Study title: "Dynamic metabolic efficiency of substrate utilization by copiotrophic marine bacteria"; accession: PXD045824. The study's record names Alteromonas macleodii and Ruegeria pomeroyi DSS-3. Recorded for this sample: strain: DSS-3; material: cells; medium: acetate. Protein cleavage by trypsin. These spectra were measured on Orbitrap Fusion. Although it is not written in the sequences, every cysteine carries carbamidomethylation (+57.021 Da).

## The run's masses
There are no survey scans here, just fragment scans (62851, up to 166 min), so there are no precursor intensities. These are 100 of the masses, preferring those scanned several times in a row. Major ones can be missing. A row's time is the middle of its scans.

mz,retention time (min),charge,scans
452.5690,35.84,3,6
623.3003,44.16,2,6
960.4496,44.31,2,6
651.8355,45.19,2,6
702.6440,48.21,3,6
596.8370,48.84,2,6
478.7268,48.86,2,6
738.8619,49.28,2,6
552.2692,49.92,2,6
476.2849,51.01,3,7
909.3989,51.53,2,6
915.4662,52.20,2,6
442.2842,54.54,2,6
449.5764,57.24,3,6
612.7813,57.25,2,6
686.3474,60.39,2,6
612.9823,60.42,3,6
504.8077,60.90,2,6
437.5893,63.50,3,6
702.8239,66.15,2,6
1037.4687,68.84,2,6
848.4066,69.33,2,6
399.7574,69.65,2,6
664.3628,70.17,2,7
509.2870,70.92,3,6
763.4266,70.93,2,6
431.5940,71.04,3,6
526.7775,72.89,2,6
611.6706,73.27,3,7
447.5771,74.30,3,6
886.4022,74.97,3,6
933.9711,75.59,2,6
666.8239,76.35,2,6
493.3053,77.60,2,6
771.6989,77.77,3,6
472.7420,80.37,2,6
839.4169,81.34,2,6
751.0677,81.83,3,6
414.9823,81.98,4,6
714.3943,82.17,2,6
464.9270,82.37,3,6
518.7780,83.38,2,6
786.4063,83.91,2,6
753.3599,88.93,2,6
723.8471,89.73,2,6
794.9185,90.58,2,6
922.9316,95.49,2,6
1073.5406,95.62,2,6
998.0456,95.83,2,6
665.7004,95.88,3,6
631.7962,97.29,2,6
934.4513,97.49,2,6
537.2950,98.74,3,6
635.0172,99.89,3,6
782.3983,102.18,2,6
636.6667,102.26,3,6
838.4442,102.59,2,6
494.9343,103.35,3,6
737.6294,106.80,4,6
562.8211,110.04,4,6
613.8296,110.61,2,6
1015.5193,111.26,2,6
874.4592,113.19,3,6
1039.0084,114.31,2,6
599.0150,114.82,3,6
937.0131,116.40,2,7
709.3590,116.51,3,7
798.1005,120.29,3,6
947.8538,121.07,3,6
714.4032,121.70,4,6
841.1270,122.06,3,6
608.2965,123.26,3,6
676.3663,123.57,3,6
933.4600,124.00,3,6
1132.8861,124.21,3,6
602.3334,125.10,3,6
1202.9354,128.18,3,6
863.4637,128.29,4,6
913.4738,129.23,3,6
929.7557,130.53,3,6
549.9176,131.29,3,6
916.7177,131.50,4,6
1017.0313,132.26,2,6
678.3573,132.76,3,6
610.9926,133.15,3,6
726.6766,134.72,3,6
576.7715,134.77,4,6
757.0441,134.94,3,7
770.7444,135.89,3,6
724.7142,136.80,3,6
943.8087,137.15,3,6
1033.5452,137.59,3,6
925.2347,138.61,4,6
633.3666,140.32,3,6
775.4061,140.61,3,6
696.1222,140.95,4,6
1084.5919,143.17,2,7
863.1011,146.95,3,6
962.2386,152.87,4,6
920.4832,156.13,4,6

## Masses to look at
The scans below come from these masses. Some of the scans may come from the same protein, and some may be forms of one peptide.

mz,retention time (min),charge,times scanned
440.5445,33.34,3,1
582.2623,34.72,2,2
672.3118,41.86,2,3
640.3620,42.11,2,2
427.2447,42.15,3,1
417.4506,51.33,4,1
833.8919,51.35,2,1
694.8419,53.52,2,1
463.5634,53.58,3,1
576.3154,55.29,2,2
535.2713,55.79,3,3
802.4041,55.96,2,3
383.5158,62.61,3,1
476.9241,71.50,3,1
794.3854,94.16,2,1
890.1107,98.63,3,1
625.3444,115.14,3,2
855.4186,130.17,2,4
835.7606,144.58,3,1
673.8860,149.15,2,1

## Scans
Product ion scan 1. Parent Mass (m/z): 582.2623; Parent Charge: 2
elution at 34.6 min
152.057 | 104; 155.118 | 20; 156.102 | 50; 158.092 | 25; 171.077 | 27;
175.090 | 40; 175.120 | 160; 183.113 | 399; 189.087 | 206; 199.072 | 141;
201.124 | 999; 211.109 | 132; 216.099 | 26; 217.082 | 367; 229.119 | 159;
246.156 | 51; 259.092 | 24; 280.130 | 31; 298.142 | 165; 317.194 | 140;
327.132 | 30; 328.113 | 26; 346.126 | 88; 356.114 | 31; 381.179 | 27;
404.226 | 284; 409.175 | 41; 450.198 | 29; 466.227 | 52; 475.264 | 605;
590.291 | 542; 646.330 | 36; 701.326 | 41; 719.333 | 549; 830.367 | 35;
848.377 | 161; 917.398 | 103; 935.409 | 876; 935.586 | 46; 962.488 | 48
Peptide call: EVSEEDASAAR [99%]
Fragment assignments:
158.092  y1-NH3
175.120  y1
189.087  int. SE-CO
199.072  int. SE-H2O
201.124  a2
211.109  b2-H2O
217.082  int. SE
229.119  b2
246.156  y2
259.092  int. EE
298.142  b3-H2O
317.194  y3
328.113  int. SEE-H2O
346.126  int. SEE
404.226  y4
475.264  y5
590.291  y6
701.326  y7-H2O
719.333  y7
830.367  y8-H2O
848.377  y8
917.398  y9-H2O
935.409  y9

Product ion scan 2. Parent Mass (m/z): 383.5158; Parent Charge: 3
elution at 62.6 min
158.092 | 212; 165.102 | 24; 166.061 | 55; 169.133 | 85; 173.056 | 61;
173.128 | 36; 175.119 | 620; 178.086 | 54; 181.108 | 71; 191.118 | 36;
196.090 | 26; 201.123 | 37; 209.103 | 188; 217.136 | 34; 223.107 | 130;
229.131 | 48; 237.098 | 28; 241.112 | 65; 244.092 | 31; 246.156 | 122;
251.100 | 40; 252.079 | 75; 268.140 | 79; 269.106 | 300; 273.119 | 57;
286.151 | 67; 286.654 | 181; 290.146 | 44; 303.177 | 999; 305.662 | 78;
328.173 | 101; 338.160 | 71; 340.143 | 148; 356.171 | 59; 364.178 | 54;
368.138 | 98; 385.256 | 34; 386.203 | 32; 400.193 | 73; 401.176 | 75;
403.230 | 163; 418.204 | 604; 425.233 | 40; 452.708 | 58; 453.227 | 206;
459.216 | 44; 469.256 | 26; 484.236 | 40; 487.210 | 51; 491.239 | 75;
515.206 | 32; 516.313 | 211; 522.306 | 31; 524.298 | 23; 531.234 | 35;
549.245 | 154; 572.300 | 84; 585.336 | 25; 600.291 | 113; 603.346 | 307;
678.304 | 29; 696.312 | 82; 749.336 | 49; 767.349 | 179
Peptide call: LMHAFMDGAR [99%]
Fragment assignments:
158.092  y1-NH3
173.056  int. DG
175.119  y1
181.108  int. HA-CO
209.103  int. HA
217.136  a2
229.131  y2-NH3
241.112  int. MH-CO
244.092  int. DGA
246.156  y2
269.106  int. MH
286.151  y3-NH3
303.177  y3
340.143  y6-NH3^2
356.171  int. HAF
364.178  b3-H2O
400.193  y4-H2O
401.176  y4-NH3
418.204  y4
425.233  a4
452.708  y8^2
453.227  b4
487.210  int. MHAF
531.234  y5-H2O
549.245  y5
572.300  a5
600.291  b5
678.304  y6-H2O
696.312  y6
749.336  y7-H2O
767.349  y7

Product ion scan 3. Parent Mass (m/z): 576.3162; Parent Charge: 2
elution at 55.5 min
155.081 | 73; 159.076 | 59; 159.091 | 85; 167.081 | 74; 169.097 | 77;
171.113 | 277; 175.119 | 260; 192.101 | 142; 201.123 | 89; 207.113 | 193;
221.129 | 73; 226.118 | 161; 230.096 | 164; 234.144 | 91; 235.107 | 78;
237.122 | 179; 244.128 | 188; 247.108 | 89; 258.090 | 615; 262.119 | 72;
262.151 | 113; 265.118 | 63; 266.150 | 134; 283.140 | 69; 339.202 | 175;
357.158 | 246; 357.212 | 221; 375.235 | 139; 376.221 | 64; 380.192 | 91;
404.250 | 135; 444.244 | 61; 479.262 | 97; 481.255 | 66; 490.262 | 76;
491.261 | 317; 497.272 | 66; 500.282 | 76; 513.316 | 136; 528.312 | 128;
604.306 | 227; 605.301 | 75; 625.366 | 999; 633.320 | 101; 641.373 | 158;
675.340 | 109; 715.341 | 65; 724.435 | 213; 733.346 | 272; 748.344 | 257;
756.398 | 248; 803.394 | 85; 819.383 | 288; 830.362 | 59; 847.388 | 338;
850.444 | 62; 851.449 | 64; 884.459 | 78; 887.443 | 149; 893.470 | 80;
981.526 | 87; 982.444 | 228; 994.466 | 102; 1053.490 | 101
Peptide call: AVPCVPPGQVK [99%]
Fragment assignments:
171.113  b2
283.140  int. PGQ
357.158  int. VPC
357.212  y3-NH3
380.192  int. PPGQ
479.262  int. PPGQV
491.261  y9^2
528.312  y5
625.366  y6
724.435  y7
884.459  y8
981.526  y9

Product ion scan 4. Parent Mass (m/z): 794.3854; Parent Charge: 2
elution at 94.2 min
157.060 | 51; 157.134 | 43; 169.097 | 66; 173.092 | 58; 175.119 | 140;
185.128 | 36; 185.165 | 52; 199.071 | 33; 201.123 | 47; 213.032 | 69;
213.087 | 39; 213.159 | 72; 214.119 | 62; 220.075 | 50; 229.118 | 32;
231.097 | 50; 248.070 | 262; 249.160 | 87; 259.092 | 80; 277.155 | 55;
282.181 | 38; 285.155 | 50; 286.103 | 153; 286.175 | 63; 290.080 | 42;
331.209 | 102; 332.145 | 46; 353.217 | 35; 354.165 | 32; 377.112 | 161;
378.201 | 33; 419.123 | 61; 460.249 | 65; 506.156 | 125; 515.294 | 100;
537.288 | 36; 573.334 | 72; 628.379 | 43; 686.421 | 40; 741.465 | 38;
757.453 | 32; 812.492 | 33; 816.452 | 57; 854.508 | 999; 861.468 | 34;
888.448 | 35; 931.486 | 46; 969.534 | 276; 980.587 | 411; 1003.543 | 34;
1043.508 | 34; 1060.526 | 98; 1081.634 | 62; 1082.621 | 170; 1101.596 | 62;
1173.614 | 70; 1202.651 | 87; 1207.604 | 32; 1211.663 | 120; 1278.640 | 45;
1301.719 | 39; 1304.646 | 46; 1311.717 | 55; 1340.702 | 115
Peptide call: SCEELDPALIEGVR [99%]
Fragment assignments:
157.134  int. AL-CO
169.097  int. PA
175.119  y1
185.128  int. AL
201.123  int. LD-CO
213.087  int. DP
220.075  a2
229.118  int. LD
231.097  int. EE-CO
248.070  b2
259.092  int. EE
282.181  int. PAL
290.080  int. CE
331.209  y3
377.112  b3
419.123  int. CEE
460.249  y4
506.156  b4
573.334  y5
686.421  y6
757.453  y7
854.508  y8
969.534  y9
1082.621  y10
1211.663  y11
1340.702  y12
Likely interfering peptide: IYTETPAALLPAATR [z=2] - b2 277.155, b3 378.201, y5 515.294, y6 628.379, y7 741.465, y10 980.587, y11 1081.634, y13 1311.717

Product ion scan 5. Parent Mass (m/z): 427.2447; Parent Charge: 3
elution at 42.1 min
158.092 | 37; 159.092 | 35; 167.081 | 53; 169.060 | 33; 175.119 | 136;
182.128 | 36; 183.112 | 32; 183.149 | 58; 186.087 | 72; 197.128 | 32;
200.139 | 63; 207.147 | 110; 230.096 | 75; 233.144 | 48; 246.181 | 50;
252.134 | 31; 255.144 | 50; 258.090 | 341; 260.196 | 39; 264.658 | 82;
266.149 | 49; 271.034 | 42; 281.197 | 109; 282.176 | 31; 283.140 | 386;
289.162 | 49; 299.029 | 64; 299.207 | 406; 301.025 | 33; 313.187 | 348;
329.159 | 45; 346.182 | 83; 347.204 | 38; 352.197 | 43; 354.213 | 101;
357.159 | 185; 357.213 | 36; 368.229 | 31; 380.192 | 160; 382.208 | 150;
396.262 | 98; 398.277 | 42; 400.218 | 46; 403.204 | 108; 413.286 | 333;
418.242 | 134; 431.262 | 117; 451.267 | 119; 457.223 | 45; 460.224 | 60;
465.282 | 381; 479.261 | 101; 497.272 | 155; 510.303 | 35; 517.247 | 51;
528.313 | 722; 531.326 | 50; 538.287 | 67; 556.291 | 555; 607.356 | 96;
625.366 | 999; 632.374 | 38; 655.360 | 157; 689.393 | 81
Compared with scan 3, this peptide measures about 128.09 Da heavier. Recurring here: that scan's y5 and y6. Shifted by that mass: that scan's b2 to 299.207 (b3 here).
Peptide call: KAVPCVPPGQVK [99%]
Fragment assignments:
158.092  int. GQ-CO
182.128  b2-H2O
183.112  b2-NH3
186.087  int. GQ
197.128  int. VP
200.139  b2
230.096  int. PC-CO
246.181  y2
252.134  int. PPG
258.090  int. PC
264.658  y5^2
281.197  b3-H2O
283.140  int. PGQ
299.207  b3
313.187  y6^2
357.159  int. VPC
357.213  y3-NH3
380.192  int. PPGQ
382.208  int. PGQV
396.262  b4
431.262  y4
479.261  int. PPGQV
528.313  y5
556.291  b5
625.366  y6
655.360  b6
Likely interfering peptide: YGTLAATR [z=2] - y1 175.119, y3 347.204, y4 418.242, y5 531.326, y6 632.374, y7 689.393

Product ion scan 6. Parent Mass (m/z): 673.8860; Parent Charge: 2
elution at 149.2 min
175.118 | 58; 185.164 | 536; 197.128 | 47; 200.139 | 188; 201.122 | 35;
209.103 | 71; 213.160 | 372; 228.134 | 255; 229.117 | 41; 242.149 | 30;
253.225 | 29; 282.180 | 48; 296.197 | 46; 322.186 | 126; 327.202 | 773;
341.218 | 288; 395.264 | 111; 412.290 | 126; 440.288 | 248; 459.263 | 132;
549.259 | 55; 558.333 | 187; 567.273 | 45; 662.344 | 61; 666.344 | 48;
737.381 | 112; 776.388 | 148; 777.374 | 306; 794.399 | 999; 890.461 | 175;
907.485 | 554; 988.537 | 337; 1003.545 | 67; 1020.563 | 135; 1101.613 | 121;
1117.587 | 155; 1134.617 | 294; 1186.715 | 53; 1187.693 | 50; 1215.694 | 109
Peptide call: VLNLIGAVADILN with a sodium ion in place of a proton (+21.982 Da) (unlocalised) [90%]
Fragment assignments:
185.164  a2
213.160  b2
228.134  y2-H2O
229.117  y2-NH3
242.149  int. IGA
327.202  b3
341.218  y3-H2O
412.290  a4
440.288  b4
549.259  y5-H2O
567.273  y5
666.344  y6
737.381  y7
776.388  y8-H2O
777.374  y8-NH3
794.399  y8
890.461  y9-NH3
907.485  y9
988.537  b10
1003.545  y10-NH3
1020.563  y10
1101.613  b11
1117.587  y11-NH3
1134.617  y11

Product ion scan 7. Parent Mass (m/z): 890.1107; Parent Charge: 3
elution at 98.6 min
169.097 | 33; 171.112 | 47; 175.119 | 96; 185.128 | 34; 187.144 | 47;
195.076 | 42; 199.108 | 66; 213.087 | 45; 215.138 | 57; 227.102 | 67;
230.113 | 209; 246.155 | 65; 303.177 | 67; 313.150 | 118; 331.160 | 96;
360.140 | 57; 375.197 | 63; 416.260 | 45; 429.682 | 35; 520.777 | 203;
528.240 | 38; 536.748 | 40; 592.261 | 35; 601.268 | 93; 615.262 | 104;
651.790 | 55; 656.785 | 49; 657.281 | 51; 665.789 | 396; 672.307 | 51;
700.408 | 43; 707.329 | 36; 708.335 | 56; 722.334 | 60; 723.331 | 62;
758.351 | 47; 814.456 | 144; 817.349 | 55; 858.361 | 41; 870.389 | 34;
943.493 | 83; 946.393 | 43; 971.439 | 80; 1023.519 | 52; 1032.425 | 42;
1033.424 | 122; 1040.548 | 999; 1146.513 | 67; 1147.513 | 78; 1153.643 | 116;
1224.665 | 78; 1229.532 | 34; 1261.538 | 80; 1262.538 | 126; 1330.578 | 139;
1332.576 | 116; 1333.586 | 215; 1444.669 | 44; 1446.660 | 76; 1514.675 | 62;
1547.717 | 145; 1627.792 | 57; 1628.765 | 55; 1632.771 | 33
Peptide call: TPCYGAHALTEEIALPENGQVIGAR at M+1 [99%]
Fragment assignments:
171.112  a2
175.119  y1
185.128  int. AL
187.144  int. LT-CO
199.108  b2
215.138  int. LT
227.102  int. PE
246.155  y2
303.177  y3
360.140  int. TEE
416.260  y4
429.682  b8^2
520.777  y10^2
536.748  b10^2
592.261  b11-H2O^2
601.268  b11^2
656.785  b12-H2O^2
657.281  b12-H2O^2 iso1
665.789  b12^2
700.408  y7
722.334  b13^2
814.456  y8
858.361  b8
943.493  y9
971.439  b9
1023.519  y10-NH3
1040.548  y10
1153.643  y11
1224.665  y12
1330.578  b12
1514.675  b14
1627.792  b15

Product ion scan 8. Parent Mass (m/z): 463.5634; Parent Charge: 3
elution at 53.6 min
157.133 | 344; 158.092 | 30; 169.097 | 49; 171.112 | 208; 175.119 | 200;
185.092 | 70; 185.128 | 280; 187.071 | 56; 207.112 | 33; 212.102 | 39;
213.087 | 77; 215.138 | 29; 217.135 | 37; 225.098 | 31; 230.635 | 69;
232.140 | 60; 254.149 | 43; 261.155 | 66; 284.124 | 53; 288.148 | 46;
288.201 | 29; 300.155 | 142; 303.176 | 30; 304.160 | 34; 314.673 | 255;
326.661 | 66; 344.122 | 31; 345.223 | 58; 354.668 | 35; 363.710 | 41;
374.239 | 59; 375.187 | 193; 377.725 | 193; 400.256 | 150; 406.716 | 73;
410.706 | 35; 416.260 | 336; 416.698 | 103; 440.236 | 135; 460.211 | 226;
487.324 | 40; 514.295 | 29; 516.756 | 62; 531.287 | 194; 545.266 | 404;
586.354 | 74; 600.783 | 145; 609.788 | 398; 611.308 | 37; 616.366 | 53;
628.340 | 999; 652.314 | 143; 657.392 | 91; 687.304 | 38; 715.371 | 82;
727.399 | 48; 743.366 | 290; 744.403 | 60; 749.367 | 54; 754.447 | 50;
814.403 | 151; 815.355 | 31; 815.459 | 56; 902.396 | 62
Peptide call: GLEGLSGAEDRER [99%]
Fragment assignments:
158.092  y1-NH3
171.112  b2
175.119  y1
230.635  y3^2
288.148  y4^2
300.155  b3
304.160  y2
416.698  y7^2
460.211  y8^2
516.756  y9^2
545.266  y10^2
600.783  y11-H2O^2
609.788  y11^2
687.304  y5-NH3
815.355  y7-NH3
902.396  y8-NH3
Likely interfering peptide: LADPDALGR [z=2] - b2 185.128, y2 232.140, y3 345.223, y4 416.260, y5 531.287, y6 628.340, y7 743.366, y8 814.403

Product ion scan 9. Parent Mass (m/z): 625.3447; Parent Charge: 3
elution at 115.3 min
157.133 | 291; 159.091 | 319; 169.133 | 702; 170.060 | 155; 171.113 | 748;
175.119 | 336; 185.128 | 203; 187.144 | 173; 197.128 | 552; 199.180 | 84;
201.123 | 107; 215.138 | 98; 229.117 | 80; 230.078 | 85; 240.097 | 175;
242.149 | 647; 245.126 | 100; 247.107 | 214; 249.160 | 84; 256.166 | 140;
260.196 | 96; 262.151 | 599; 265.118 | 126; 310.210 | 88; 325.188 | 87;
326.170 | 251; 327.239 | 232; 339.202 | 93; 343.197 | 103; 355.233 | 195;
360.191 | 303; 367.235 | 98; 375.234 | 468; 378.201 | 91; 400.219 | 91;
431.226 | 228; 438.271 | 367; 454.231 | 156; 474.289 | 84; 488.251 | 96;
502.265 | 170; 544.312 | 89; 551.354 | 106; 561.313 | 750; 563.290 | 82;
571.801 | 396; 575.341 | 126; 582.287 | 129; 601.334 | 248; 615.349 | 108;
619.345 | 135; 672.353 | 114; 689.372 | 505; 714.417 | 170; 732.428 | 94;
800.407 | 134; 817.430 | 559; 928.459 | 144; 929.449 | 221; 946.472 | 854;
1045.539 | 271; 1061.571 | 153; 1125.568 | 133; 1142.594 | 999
Peptide call: VAAIYTLPVEQQWISR [99%]
Fragment assignments:
157.133  int. AI-CO
159.091  Imm-W
169.133  int. PV-CO
171.113  b2
175.119  y1
185.128  int. AI
187.144  int. TL-CO
197.128  int. PV
201.123  int. IS
215.138  int. TL
229.117  int. VE
242.149  b3
245.126  y2-NH3
247.107  int. YT-H2O
256.166  int. AAI
262.151  y2
265.118  int. YT
310.210  int. LPV
326.170  int. PVE
327.239  a4
355.233  b4
360.191  int. IYT-H2O
375.234  y3
378.201  int. IYT
454.231  int. PVEQ
561.313  y4
563.290  y9-NH3^2
571.801  y9^2
582.287  int. PVEQQ
601.334  b6-H2O
619.345  b6
689.372  y5
714.417  b7-H2O
732.428  b7
800.407  y6-NH3
817.430  y6
928.459  y7-H2O
929.449  y7-NH3
946.472  y7
1045.539  y8
1125.568  y9-NH3
1142.594  y9

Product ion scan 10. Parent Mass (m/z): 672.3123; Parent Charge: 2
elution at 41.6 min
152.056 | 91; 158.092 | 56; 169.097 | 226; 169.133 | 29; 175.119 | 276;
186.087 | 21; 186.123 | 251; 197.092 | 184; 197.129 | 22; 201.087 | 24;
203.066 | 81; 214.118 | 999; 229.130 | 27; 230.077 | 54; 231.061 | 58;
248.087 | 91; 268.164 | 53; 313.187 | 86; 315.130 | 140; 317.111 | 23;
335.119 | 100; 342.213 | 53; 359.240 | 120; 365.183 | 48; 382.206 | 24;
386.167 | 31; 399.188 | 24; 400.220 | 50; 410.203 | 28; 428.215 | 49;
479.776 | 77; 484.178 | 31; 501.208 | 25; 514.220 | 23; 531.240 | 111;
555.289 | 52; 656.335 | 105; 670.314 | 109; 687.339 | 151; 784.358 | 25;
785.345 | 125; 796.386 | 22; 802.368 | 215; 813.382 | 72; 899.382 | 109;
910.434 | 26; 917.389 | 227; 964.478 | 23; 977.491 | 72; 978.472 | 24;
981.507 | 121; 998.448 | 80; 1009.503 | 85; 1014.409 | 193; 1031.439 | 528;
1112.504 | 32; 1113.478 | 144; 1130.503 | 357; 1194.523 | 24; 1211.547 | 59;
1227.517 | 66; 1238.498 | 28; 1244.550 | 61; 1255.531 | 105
Peptide call: VNVNDDRPVSDN [99%]
Fragment assignments:
169.133  int. PV-CO
186.123  a2
197.092  b2-NH3
197.129  int. PV
203.066  int. SD
214.118  b2
230.077  y2-H2O
231.061  y2-NH3
248.087  y2
313.187  b3
317.111  y3-H2O
335.119  y3
399.188  int. PVSD
410.203  b4-NH3
531.240  y5
670.314  y6-NH3
687.339  y6
784.358  y7-H2O
785.345  y7-NH3
802.368  y7
813.382  b7
899.382  y8-H2O
910.434  b8
917.389  y8
981.507  a9
1009.503  b9
1014.409  y9-NH3
1031.439  y9
1112.504  y10-H2O
1113.478  y10-NH3
1130.503  y10
1194.523  b11-NH3
1227.517  y11-NH3
1244.550  y11

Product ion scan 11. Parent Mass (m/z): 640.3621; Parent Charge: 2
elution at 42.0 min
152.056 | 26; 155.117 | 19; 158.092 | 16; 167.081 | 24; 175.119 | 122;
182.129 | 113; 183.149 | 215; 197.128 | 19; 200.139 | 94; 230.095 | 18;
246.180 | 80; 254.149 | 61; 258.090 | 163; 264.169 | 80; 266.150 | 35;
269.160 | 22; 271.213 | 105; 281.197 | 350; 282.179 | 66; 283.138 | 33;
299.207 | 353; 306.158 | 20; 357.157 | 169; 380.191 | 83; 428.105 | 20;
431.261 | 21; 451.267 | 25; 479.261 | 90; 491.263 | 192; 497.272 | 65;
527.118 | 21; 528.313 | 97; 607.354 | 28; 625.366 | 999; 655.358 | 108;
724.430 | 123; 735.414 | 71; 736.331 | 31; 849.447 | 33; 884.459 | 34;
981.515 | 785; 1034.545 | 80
The same neutral mass as scan 5, in a different charge state and at about the same time. Recurring here: scan 5's b2, b3, b6, y2, y4, y5 and y6.
Peptide call: KAVPCVPPGQVK [99%]
Fragment assignments:
182.129  b2-H2O
197.128  int. VP
200.139  b2
230.095  int. PC-CO
246.180  y2
258.090  int. PC
271.213  a3
281.197  b3-H2O
282.179  b3-NH3
283.138  int. PGQ
299.207  b3
357.157  int. VPC
380.191  int. PPGQ
431.261  y4
479.261  int. PPGQV
491.263  y9^2
528.313  y5
625.366  y6
655.358  b6
724.430  y7
884.459  y8
981.515  y9
1034.545  b10

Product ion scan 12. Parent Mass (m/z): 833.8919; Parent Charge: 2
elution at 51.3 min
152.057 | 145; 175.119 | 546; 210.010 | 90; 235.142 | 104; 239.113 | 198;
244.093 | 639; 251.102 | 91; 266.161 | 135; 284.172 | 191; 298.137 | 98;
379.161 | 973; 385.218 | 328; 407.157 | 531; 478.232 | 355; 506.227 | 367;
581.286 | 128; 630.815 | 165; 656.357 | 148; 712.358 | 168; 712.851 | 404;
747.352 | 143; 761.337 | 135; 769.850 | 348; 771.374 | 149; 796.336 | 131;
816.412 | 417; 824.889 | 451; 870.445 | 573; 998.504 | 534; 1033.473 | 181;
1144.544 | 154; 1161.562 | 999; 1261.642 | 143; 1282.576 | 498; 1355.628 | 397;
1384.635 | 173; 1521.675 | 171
Peptide call: AGDYVYQVDRDTHK [99%]
Fragment assignments:
239.113  int. TH
244.093  b3
266.161  y2-H2O
284.172  y2
379.161  a4
385.218  y3
407.157  b4
478.232  a5
506.227  b5
581.286  y9^2
630.815  y10^2
656.357  y5
712.358  y11^2
769.850  y12^2
771.374  y6
824.889  prec-H2O^2
870.445  y7
998.504  y8
1144.544  y9-NH3
1161.562  y9
1282.576  b11
1521.675  y12-NH3

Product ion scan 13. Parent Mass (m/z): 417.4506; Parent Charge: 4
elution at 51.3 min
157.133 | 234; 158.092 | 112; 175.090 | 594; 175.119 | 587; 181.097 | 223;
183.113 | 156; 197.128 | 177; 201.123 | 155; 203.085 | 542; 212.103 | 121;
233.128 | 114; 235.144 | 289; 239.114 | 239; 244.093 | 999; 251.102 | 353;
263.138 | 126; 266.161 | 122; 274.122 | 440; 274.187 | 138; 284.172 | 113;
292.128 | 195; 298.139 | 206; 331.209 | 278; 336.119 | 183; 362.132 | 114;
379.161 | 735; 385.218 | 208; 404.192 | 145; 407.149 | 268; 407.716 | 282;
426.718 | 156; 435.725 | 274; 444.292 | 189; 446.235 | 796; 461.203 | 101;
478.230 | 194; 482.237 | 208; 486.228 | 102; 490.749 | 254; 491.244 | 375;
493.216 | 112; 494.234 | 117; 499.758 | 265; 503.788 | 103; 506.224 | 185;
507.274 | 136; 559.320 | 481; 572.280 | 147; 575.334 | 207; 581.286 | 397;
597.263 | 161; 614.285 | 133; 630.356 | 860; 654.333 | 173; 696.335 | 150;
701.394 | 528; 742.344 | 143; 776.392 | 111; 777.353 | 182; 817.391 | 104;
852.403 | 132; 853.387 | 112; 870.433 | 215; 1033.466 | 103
The same neutral mass as scan 12, in a different charge state and at about the same time. Recurring here: scan 12's b3, b5, y2, y3, y7 and y9^2.
Peptide call: AGDYVYQVDRDTHK [99%]
Fragment assignments:
244.093  b3
266.161  y2-H2O
284.172  y2
336.119  int. GDY
385.218  y3
426.718  y7-H2O^2
435.725  y7^2
478.230  a5
482.237  y4-H2O
486.228  int. VDRD
490.749  y8-H2O^2
491.244  y8-NH3^2
499.758  y8^2
506.224  b5
572.280  y9-H2O^2
581.286  y9^2
870.433  y7

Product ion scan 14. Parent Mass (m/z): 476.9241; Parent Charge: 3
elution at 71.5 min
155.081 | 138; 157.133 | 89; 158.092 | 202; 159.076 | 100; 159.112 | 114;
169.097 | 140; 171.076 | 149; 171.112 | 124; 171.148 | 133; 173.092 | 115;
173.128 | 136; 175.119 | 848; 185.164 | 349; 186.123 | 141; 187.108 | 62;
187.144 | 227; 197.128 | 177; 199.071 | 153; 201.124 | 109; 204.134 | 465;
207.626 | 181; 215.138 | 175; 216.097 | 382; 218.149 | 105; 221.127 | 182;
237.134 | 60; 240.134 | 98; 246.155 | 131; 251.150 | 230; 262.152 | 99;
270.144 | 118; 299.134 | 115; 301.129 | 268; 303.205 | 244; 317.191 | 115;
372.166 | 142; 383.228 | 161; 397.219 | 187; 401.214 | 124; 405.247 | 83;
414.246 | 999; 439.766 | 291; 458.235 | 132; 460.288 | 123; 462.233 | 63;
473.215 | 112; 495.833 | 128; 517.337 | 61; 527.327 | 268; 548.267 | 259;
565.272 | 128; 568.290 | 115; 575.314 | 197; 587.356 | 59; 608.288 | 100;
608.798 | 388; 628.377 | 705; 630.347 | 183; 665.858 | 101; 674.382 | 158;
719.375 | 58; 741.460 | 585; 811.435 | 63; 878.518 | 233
Peptide call: TNTAYHLTLPAAR [99%]
Fragment assignments:
155.081  int. TA-H2O
158.092  y1-NH3
169.097  int. PA
173.092  int. TA
175.119  y1
187.144  int. LT-CO
197.128  int. LT-H2O
199.071  b2-NH3
207.626  y4^2
215.138  int. LT
216.097  b2
240.134  int. PAA
246.155  y2
251.150  int. HL
299.134  b3-H2O
301.129  int. YH
317.191  y3
372.166  int. AYH
383.228  int. TLPA
397.219  y4-NH3
414.246  y4
439.766  y8^2
473.215  int. TAYH
527.327  y5
628.377  y6
741.460  y7
878.518  y8

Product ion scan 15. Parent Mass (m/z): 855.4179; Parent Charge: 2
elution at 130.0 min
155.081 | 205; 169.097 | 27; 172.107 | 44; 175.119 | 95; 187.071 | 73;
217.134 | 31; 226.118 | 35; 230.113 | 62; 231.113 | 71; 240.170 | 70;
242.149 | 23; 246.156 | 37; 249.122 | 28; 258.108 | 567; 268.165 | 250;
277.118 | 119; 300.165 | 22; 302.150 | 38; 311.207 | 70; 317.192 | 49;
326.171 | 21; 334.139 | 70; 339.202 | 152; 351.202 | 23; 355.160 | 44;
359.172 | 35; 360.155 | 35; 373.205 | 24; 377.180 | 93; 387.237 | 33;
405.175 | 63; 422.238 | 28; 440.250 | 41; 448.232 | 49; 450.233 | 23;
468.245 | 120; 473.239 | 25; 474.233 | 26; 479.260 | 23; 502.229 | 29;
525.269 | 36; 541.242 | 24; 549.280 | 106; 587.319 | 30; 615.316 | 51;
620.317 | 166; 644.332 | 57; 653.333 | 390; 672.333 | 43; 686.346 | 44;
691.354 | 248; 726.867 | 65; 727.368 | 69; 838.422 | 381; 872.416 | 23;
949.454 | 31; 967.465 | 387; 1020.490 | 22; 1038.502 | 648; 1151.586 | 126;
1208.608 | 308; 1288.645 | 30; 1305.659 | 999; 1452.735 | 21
Peptide call: AGEFPGLAEFAATMAAR [90%]
Fragment assignments:
155.081  int. PG
175.119  y1
187.071  int. GE
230.113  a3
242.149  int. GLA
246.156  y2
249.122  int. EF-CO
258.108  b3
268.165  int. PGL
277.118  int. EF
300.165  y3-NH3
302.150  int. FPG
317.192  y3
334.139  int. GEF
339.202  int. PGLA
377.180  a4
405.175  b4
448.232  y4
468.245  int. PGLAE
474.233  a5
502.229  b5
541.242  b6-H2O
549.280  y5
615.316  int. PGLAEF
620.317  y6
644.332  y13-H2O^2
653.333  y13^2
672.333  b7
691.354  y7
726.867  y14^2
727.368  y14^2 iso1
838.422  y8
872.416  b9
949.454  y9-H2O
967.465  y9
1020.490  y10-H2O
1038.502  y10
1151.586  y11
1208.608  y12
1305.659  y13
1452.735  y14

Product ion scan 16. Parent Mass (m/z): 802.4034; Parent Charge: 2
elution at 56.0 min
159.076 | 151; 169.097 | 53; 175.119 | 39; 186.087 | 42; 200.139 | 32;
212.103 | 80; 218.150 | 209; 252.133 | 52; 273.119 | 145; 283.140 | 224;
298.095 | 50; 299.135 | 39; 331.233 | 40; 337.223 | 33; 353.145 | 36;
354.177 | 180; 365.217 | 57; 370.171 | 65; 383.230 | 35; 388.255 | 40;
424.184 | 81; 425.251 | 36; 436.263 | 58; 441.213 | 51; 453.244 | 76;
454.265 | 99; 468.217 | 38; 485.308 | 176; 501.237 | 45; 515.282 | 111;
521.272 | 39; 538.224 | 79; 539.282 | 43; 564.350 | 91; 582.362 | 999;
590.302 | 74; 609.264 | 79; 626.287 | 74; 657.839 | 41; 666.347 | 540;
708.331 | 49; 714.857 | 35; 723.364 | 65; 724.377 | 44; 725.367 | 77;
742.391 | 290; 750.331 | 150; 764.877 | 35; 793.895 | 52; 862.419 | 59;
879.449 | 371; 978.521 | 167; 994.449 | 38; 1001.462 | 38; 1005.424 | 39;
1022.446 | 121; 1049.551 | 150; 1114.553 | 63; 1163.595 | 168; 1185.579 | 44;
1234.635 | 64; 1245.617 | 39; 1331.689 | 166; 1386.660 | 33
Peptide call: SANPANAVHCPPGLAK [99%]
Fragment assignments:
159.076  b2
169.097  int. PA
186.087  int. AN
200.139  y2-H2O
212.103  int. NP
218.150  y2
252.133  int. PPG
273.119  b3
283.140  int. ANP
298.095  int. HC
331.233  y3
353.145  b4-NH3
354.177  int. ANPA
365.217  int. PPGL
370.171  b4
388.255  y4
424.184  b5-NH3
441.213  b5
453.244  int. PANAV
485.308  y5
538.224  b6-NH3
582.362  y6
590.302  int. PANAVH
609.264  b7-NH3
626.287  b7
657.839  y13-NH3^2
666.347  y13^2
708.331  b8-NH3
714.857  y14-NH3^2
723.364  y14^2
742.391  y7
793.895  prec-NH3^2
862.419  b9
879.449  y8
978.521  y9
994.449  a10
1005.424  b10-NH3
1022.446  b10
1049.551  y10
1163.595  y11
1234.635  y12
1331.689  y13
1386.660  b14

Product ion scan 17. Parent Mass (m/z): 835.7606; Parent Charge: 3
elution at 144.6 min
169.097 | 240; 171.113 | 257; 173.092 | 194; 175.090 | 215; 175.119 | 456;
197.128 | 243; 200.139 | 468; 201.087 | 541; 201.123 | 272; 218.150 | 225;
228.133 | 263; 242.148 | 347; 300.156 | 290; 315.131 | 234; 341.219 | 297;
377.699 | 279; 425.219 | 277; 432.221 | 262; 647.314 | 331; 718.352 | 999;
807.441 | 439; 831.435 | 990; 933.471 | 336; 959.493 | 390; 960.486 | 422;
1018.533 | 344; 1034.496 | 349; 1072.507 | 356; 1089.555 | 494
Peptide call: GPGYVQQIFVESLQQLASQAEGR [90%]
Fragment assignments:
175.119  y1
432.221  y4
647.314  y6
718.352  y7
831.435  y8
959.493  y9

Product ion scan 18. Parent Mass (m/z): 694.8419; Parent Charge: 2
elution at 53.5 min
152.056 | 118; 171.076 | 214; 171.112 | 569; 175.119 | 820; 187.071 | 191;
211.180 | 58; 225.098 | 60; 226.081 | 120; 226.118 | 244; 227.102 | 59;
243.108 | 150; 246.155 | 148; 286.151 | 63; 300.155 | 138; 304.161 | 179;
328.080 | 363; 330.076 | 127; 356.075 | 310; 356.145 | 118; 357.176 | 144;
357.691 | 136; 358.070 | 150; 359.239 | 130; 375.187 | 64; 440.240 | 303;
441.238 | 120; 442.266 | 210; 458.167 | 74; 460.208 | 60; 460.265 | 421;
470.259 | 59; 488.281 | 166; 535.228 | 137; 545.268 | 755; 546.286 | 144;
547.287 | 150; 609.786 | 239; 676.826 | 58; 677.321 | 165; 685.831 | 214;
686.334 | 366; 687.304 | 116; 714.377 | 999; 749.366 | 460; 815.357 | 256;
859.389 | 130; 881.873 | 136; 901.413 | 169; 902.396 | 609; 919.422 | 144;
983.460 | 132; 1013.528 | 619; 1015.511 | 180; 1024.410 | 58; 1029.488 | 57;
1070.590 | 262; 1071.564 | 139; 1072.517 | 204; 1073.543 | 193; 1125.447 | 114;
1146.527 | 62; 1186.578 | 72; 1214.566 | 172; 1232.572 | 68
Same neutral mass as scan 8, in a different charge state and at about the same time. The peaks in common include that scan's b2, b3, y1, y2, y10^2 and y11^2.
Peptide call: GLEGLSGAEDRER [99%]
Fragment assignments:
171.112  b2
175.119  y1
187.071  int. EG
286.151  y2-H2O
300.155  b3
304.161  y2
357.176  b4
442.266  a5
460.265  y3
470.259  b5
545.268  y10^2
609.786  y11^2
685.831  prec-H2O^2
686.334  prec-NH3^2
687.304  y5-NH3
815.357  y7-NH3
901.413  y8-H2O
902.396  y8-NH3
919.422  y8
1214.566  b12

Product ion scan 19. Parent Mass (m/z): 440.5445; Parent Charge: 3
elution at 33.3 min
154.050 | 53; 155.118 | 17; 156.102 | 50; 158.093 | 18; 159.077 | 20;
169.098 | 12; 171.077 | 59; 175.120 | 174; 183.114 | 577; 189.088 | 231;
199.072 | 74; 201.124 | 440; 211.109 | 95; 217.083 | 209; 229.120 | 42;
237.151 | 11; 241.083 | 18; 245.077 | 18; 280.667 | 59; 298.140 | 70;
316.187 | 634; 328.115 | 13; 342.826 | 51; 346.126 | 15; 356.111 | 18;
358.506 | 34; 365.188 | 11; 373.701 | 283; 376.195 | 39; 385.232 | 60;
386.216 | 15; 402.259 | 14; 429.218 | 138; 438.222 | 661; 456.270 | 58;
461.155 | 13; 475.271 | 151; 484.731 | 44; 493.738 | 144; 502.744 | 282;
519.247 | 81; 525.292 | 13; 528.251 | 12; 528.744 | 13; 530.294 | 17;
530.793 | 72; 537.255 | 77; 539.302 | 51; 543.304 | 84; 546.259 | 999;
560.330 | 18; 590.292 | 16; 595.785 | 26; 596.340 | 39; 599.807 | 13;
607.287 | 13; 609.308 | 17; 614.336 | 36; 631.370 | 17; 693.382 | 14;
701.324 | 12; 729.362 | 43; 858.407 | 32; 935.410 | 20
Compared with scan 1, the neutral mass is about 156.10 Da heavier. Shared peaks include scan 1's b2 and y1. Shifted by that mass: scan 1's y2 to 402.259 (y3 here), y4 to 560.330 (y5 here), y5 to 631.370 (y6 here).
Peptide call: EVSEEDASAARR [99%]
Fragment assignments:
158.093  y1-NH3
159.077  int. AS
175.120  y1
189.088  int. SE-CO
199.072  int. SE-H2O
201.124  a2
211.109  b2-H2O
217.083  int. SE
229.120  b2
237.151  y4^2
245.077  int. ED
280.667  y5^2
298.140  b3-H2O
316.187  y6^2
328.115  int. SEE-H2O
346.126  int. SEE
365.188  y7-NH3^2
373.701  y7^2
385.232  y3-NH3
386.216  int. SAAR
402.259  y3
429.218  y8-H2O^2
438.222  y8^2
456.270  y4-NH3
461.155  int. SEED
493.738  y9-H2O^2
502.744  y9^2
537.255  y10-H2O^2
543.304  y5-NH3
546.259  y10^2
560.330  y5
614.336  y6-NH3
631.370  y6
729.362  y7-NH3
858.407  y8-NH3

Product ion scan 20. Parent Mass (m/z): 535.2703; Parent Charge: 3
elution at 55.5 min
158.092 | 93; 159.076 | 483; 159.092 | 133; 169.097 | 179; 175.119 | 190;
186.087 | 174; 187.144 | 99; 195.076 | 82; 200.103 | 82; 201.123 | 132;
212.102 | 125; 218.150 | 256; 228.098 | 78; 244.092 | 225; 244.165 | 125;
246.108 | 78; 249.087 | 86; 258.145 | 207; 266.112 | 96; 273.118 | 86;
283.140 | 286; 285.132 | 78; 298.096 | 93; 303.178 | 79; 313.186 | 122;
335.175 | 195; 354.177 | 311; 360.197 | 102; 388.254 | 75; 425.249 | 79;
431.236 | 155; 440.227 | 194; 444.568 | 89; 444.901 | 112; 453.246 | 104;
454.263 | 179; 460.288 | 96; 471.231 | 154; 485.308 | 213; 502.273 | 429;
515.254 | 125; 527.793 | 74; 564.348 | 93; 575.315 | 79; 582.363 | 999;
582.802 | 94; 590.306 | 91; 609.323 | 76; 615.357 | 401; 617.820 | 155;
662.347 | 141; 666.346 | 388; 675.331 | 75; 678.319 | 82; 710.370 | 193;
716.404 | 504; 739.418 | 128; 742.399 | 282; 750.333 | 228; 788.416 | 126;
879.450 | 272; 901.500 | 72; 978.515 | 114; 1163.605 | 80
The same neutral mass as scan 16, at another charge and at about the same time. Recurring here: that scan's y4, y5, y6, y7, y8, y9, y11 and y13^2.
Peptide call: SANPANAVHCPPGLAK [99%]
Fragment assignments:
159.076  b2
201.123  y2-NH3
218.150  y2
273.118  b3
283.140  int. ANP
354.177  int. ANPA
388.254  y4
440.227  y8^2
444.568  y13^3
444.901  y13^3 iso1
453.246  int. PANAV
485.308  y5
582.363  y6
590.306  int. PANAVH
617.820  y12^2
666.346  y13^2
742.399  y7
879.450  y8
978.515  y9
1163.605  y11
Likely interfering peptide: GGAGFYPDGAR [z=2] - y1 175.119, b3 186.087, y3 303.178, y5 515.254, y6 678.319

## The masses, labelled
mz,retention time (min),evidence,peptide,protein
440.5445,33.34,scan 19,EVSEEDASAARR,DUF2254 domain-containing protein (Q5LSY5)
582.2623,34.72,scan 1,EVSEEDASAAR,DUF2254 domain-containing protein (Q5LSY5)
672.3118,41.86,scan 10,VNVNDDRPVSDN,Bmp family protein (Q5LPP6)
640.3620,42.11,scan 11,KAVPCVPPGQVK,Excinuclease ABC subunit A (V5V0K4)
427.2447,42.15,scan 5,KAVPCVPPGQVK,Excinuclease ABC subunit A (V5V0K4)
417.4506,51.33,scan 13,AGDYVYQVDRDTHK,Excinuclease ABC subunit A (V5V0K4)
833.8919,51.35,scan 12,AGDYVYQVDRDTHK,Excinuclease ABC subunit A (V5V0K4)
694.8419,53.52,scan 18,GLEGLSGAEDRER,DUF2254 domain-containing protein (Q5LSY5)
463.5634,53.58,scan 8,GLEGLSGAEDRER,DUF2254 domain-containing protein (Q5LSY5)
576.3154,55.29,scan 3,AVPCVPPGQVK,Excinuclease ABC subunit A (V5V0K4)
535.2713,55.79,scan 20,SANPANAVHCPPGLAK,Excinuclease ABC subunit A (V5V0K4)
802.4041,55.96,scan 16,SANPANAVHCPPGLAK,Excinuclease ABC subunit A (V5V0K4)
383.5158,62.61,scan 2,LMHAFMDGAR,Bmp family protein (Q5LPP6)
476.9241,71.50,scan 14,TNTAYHLTLPAAR,N-formylglutamate amidohydrolase family protein (Q5LNC9)
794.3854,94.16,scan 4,SCEELDPALIEGVR,N-formylglutamate amidohydrolase family protein (Q5LNC9)
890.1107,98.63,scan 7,TPCYGAHALTEEIALPENGQVIGAR at M+1,DUF2254 domain-containing protein (Q5LSY5)
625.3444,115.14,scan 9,VAAIYTLPVEQQWISR,Bmp family protein (Q5LPP6)
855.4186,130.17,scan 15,AGEFPGLAEFAATMAAR,glutathione transferase (Q5LU03)
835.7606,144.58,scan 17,GPGYVQQIFVESLQQLASQAEGR,DUF2254 domain-containing protein (Q5LSY5)
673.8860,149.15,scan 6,VLNLIGAVADILN + a sodium ion in place of a proton (+21.982 Da) (site open),Excinuclease ABC subunit A (V5V0K4)

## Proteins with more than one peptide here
- Scans 1, 7, 8, 17, 18 and 19: 5 peptides of DUF2254 domain-containing protein (SPO1629, Q5LSY5). These scans cover residues 184-231, 255-266 and 396-408 of its 416 residues.
- Scans 2, 9 and 10: 3 peptides of Bmp family protein (SPO2802, Q5LPP6). These scans cover residues 56-71, 190-199 and 340-351 of its 351 residues.
- Scans 3, 5, 6, 11, 12, 13, 16 and 20: 5 peptides of Excinuclease ABC subunit A (SPO2213a, V5V0K4). These scans cover residues 44-71 and 104-130 of its 130 residues.
- Scans 4 and 14: 2 peptides of N-formylglutamate amidohydrolase family protein (SPO3282, Q5LNC9). These scans cover residues 2-14 and 81-94 of its 286 residues.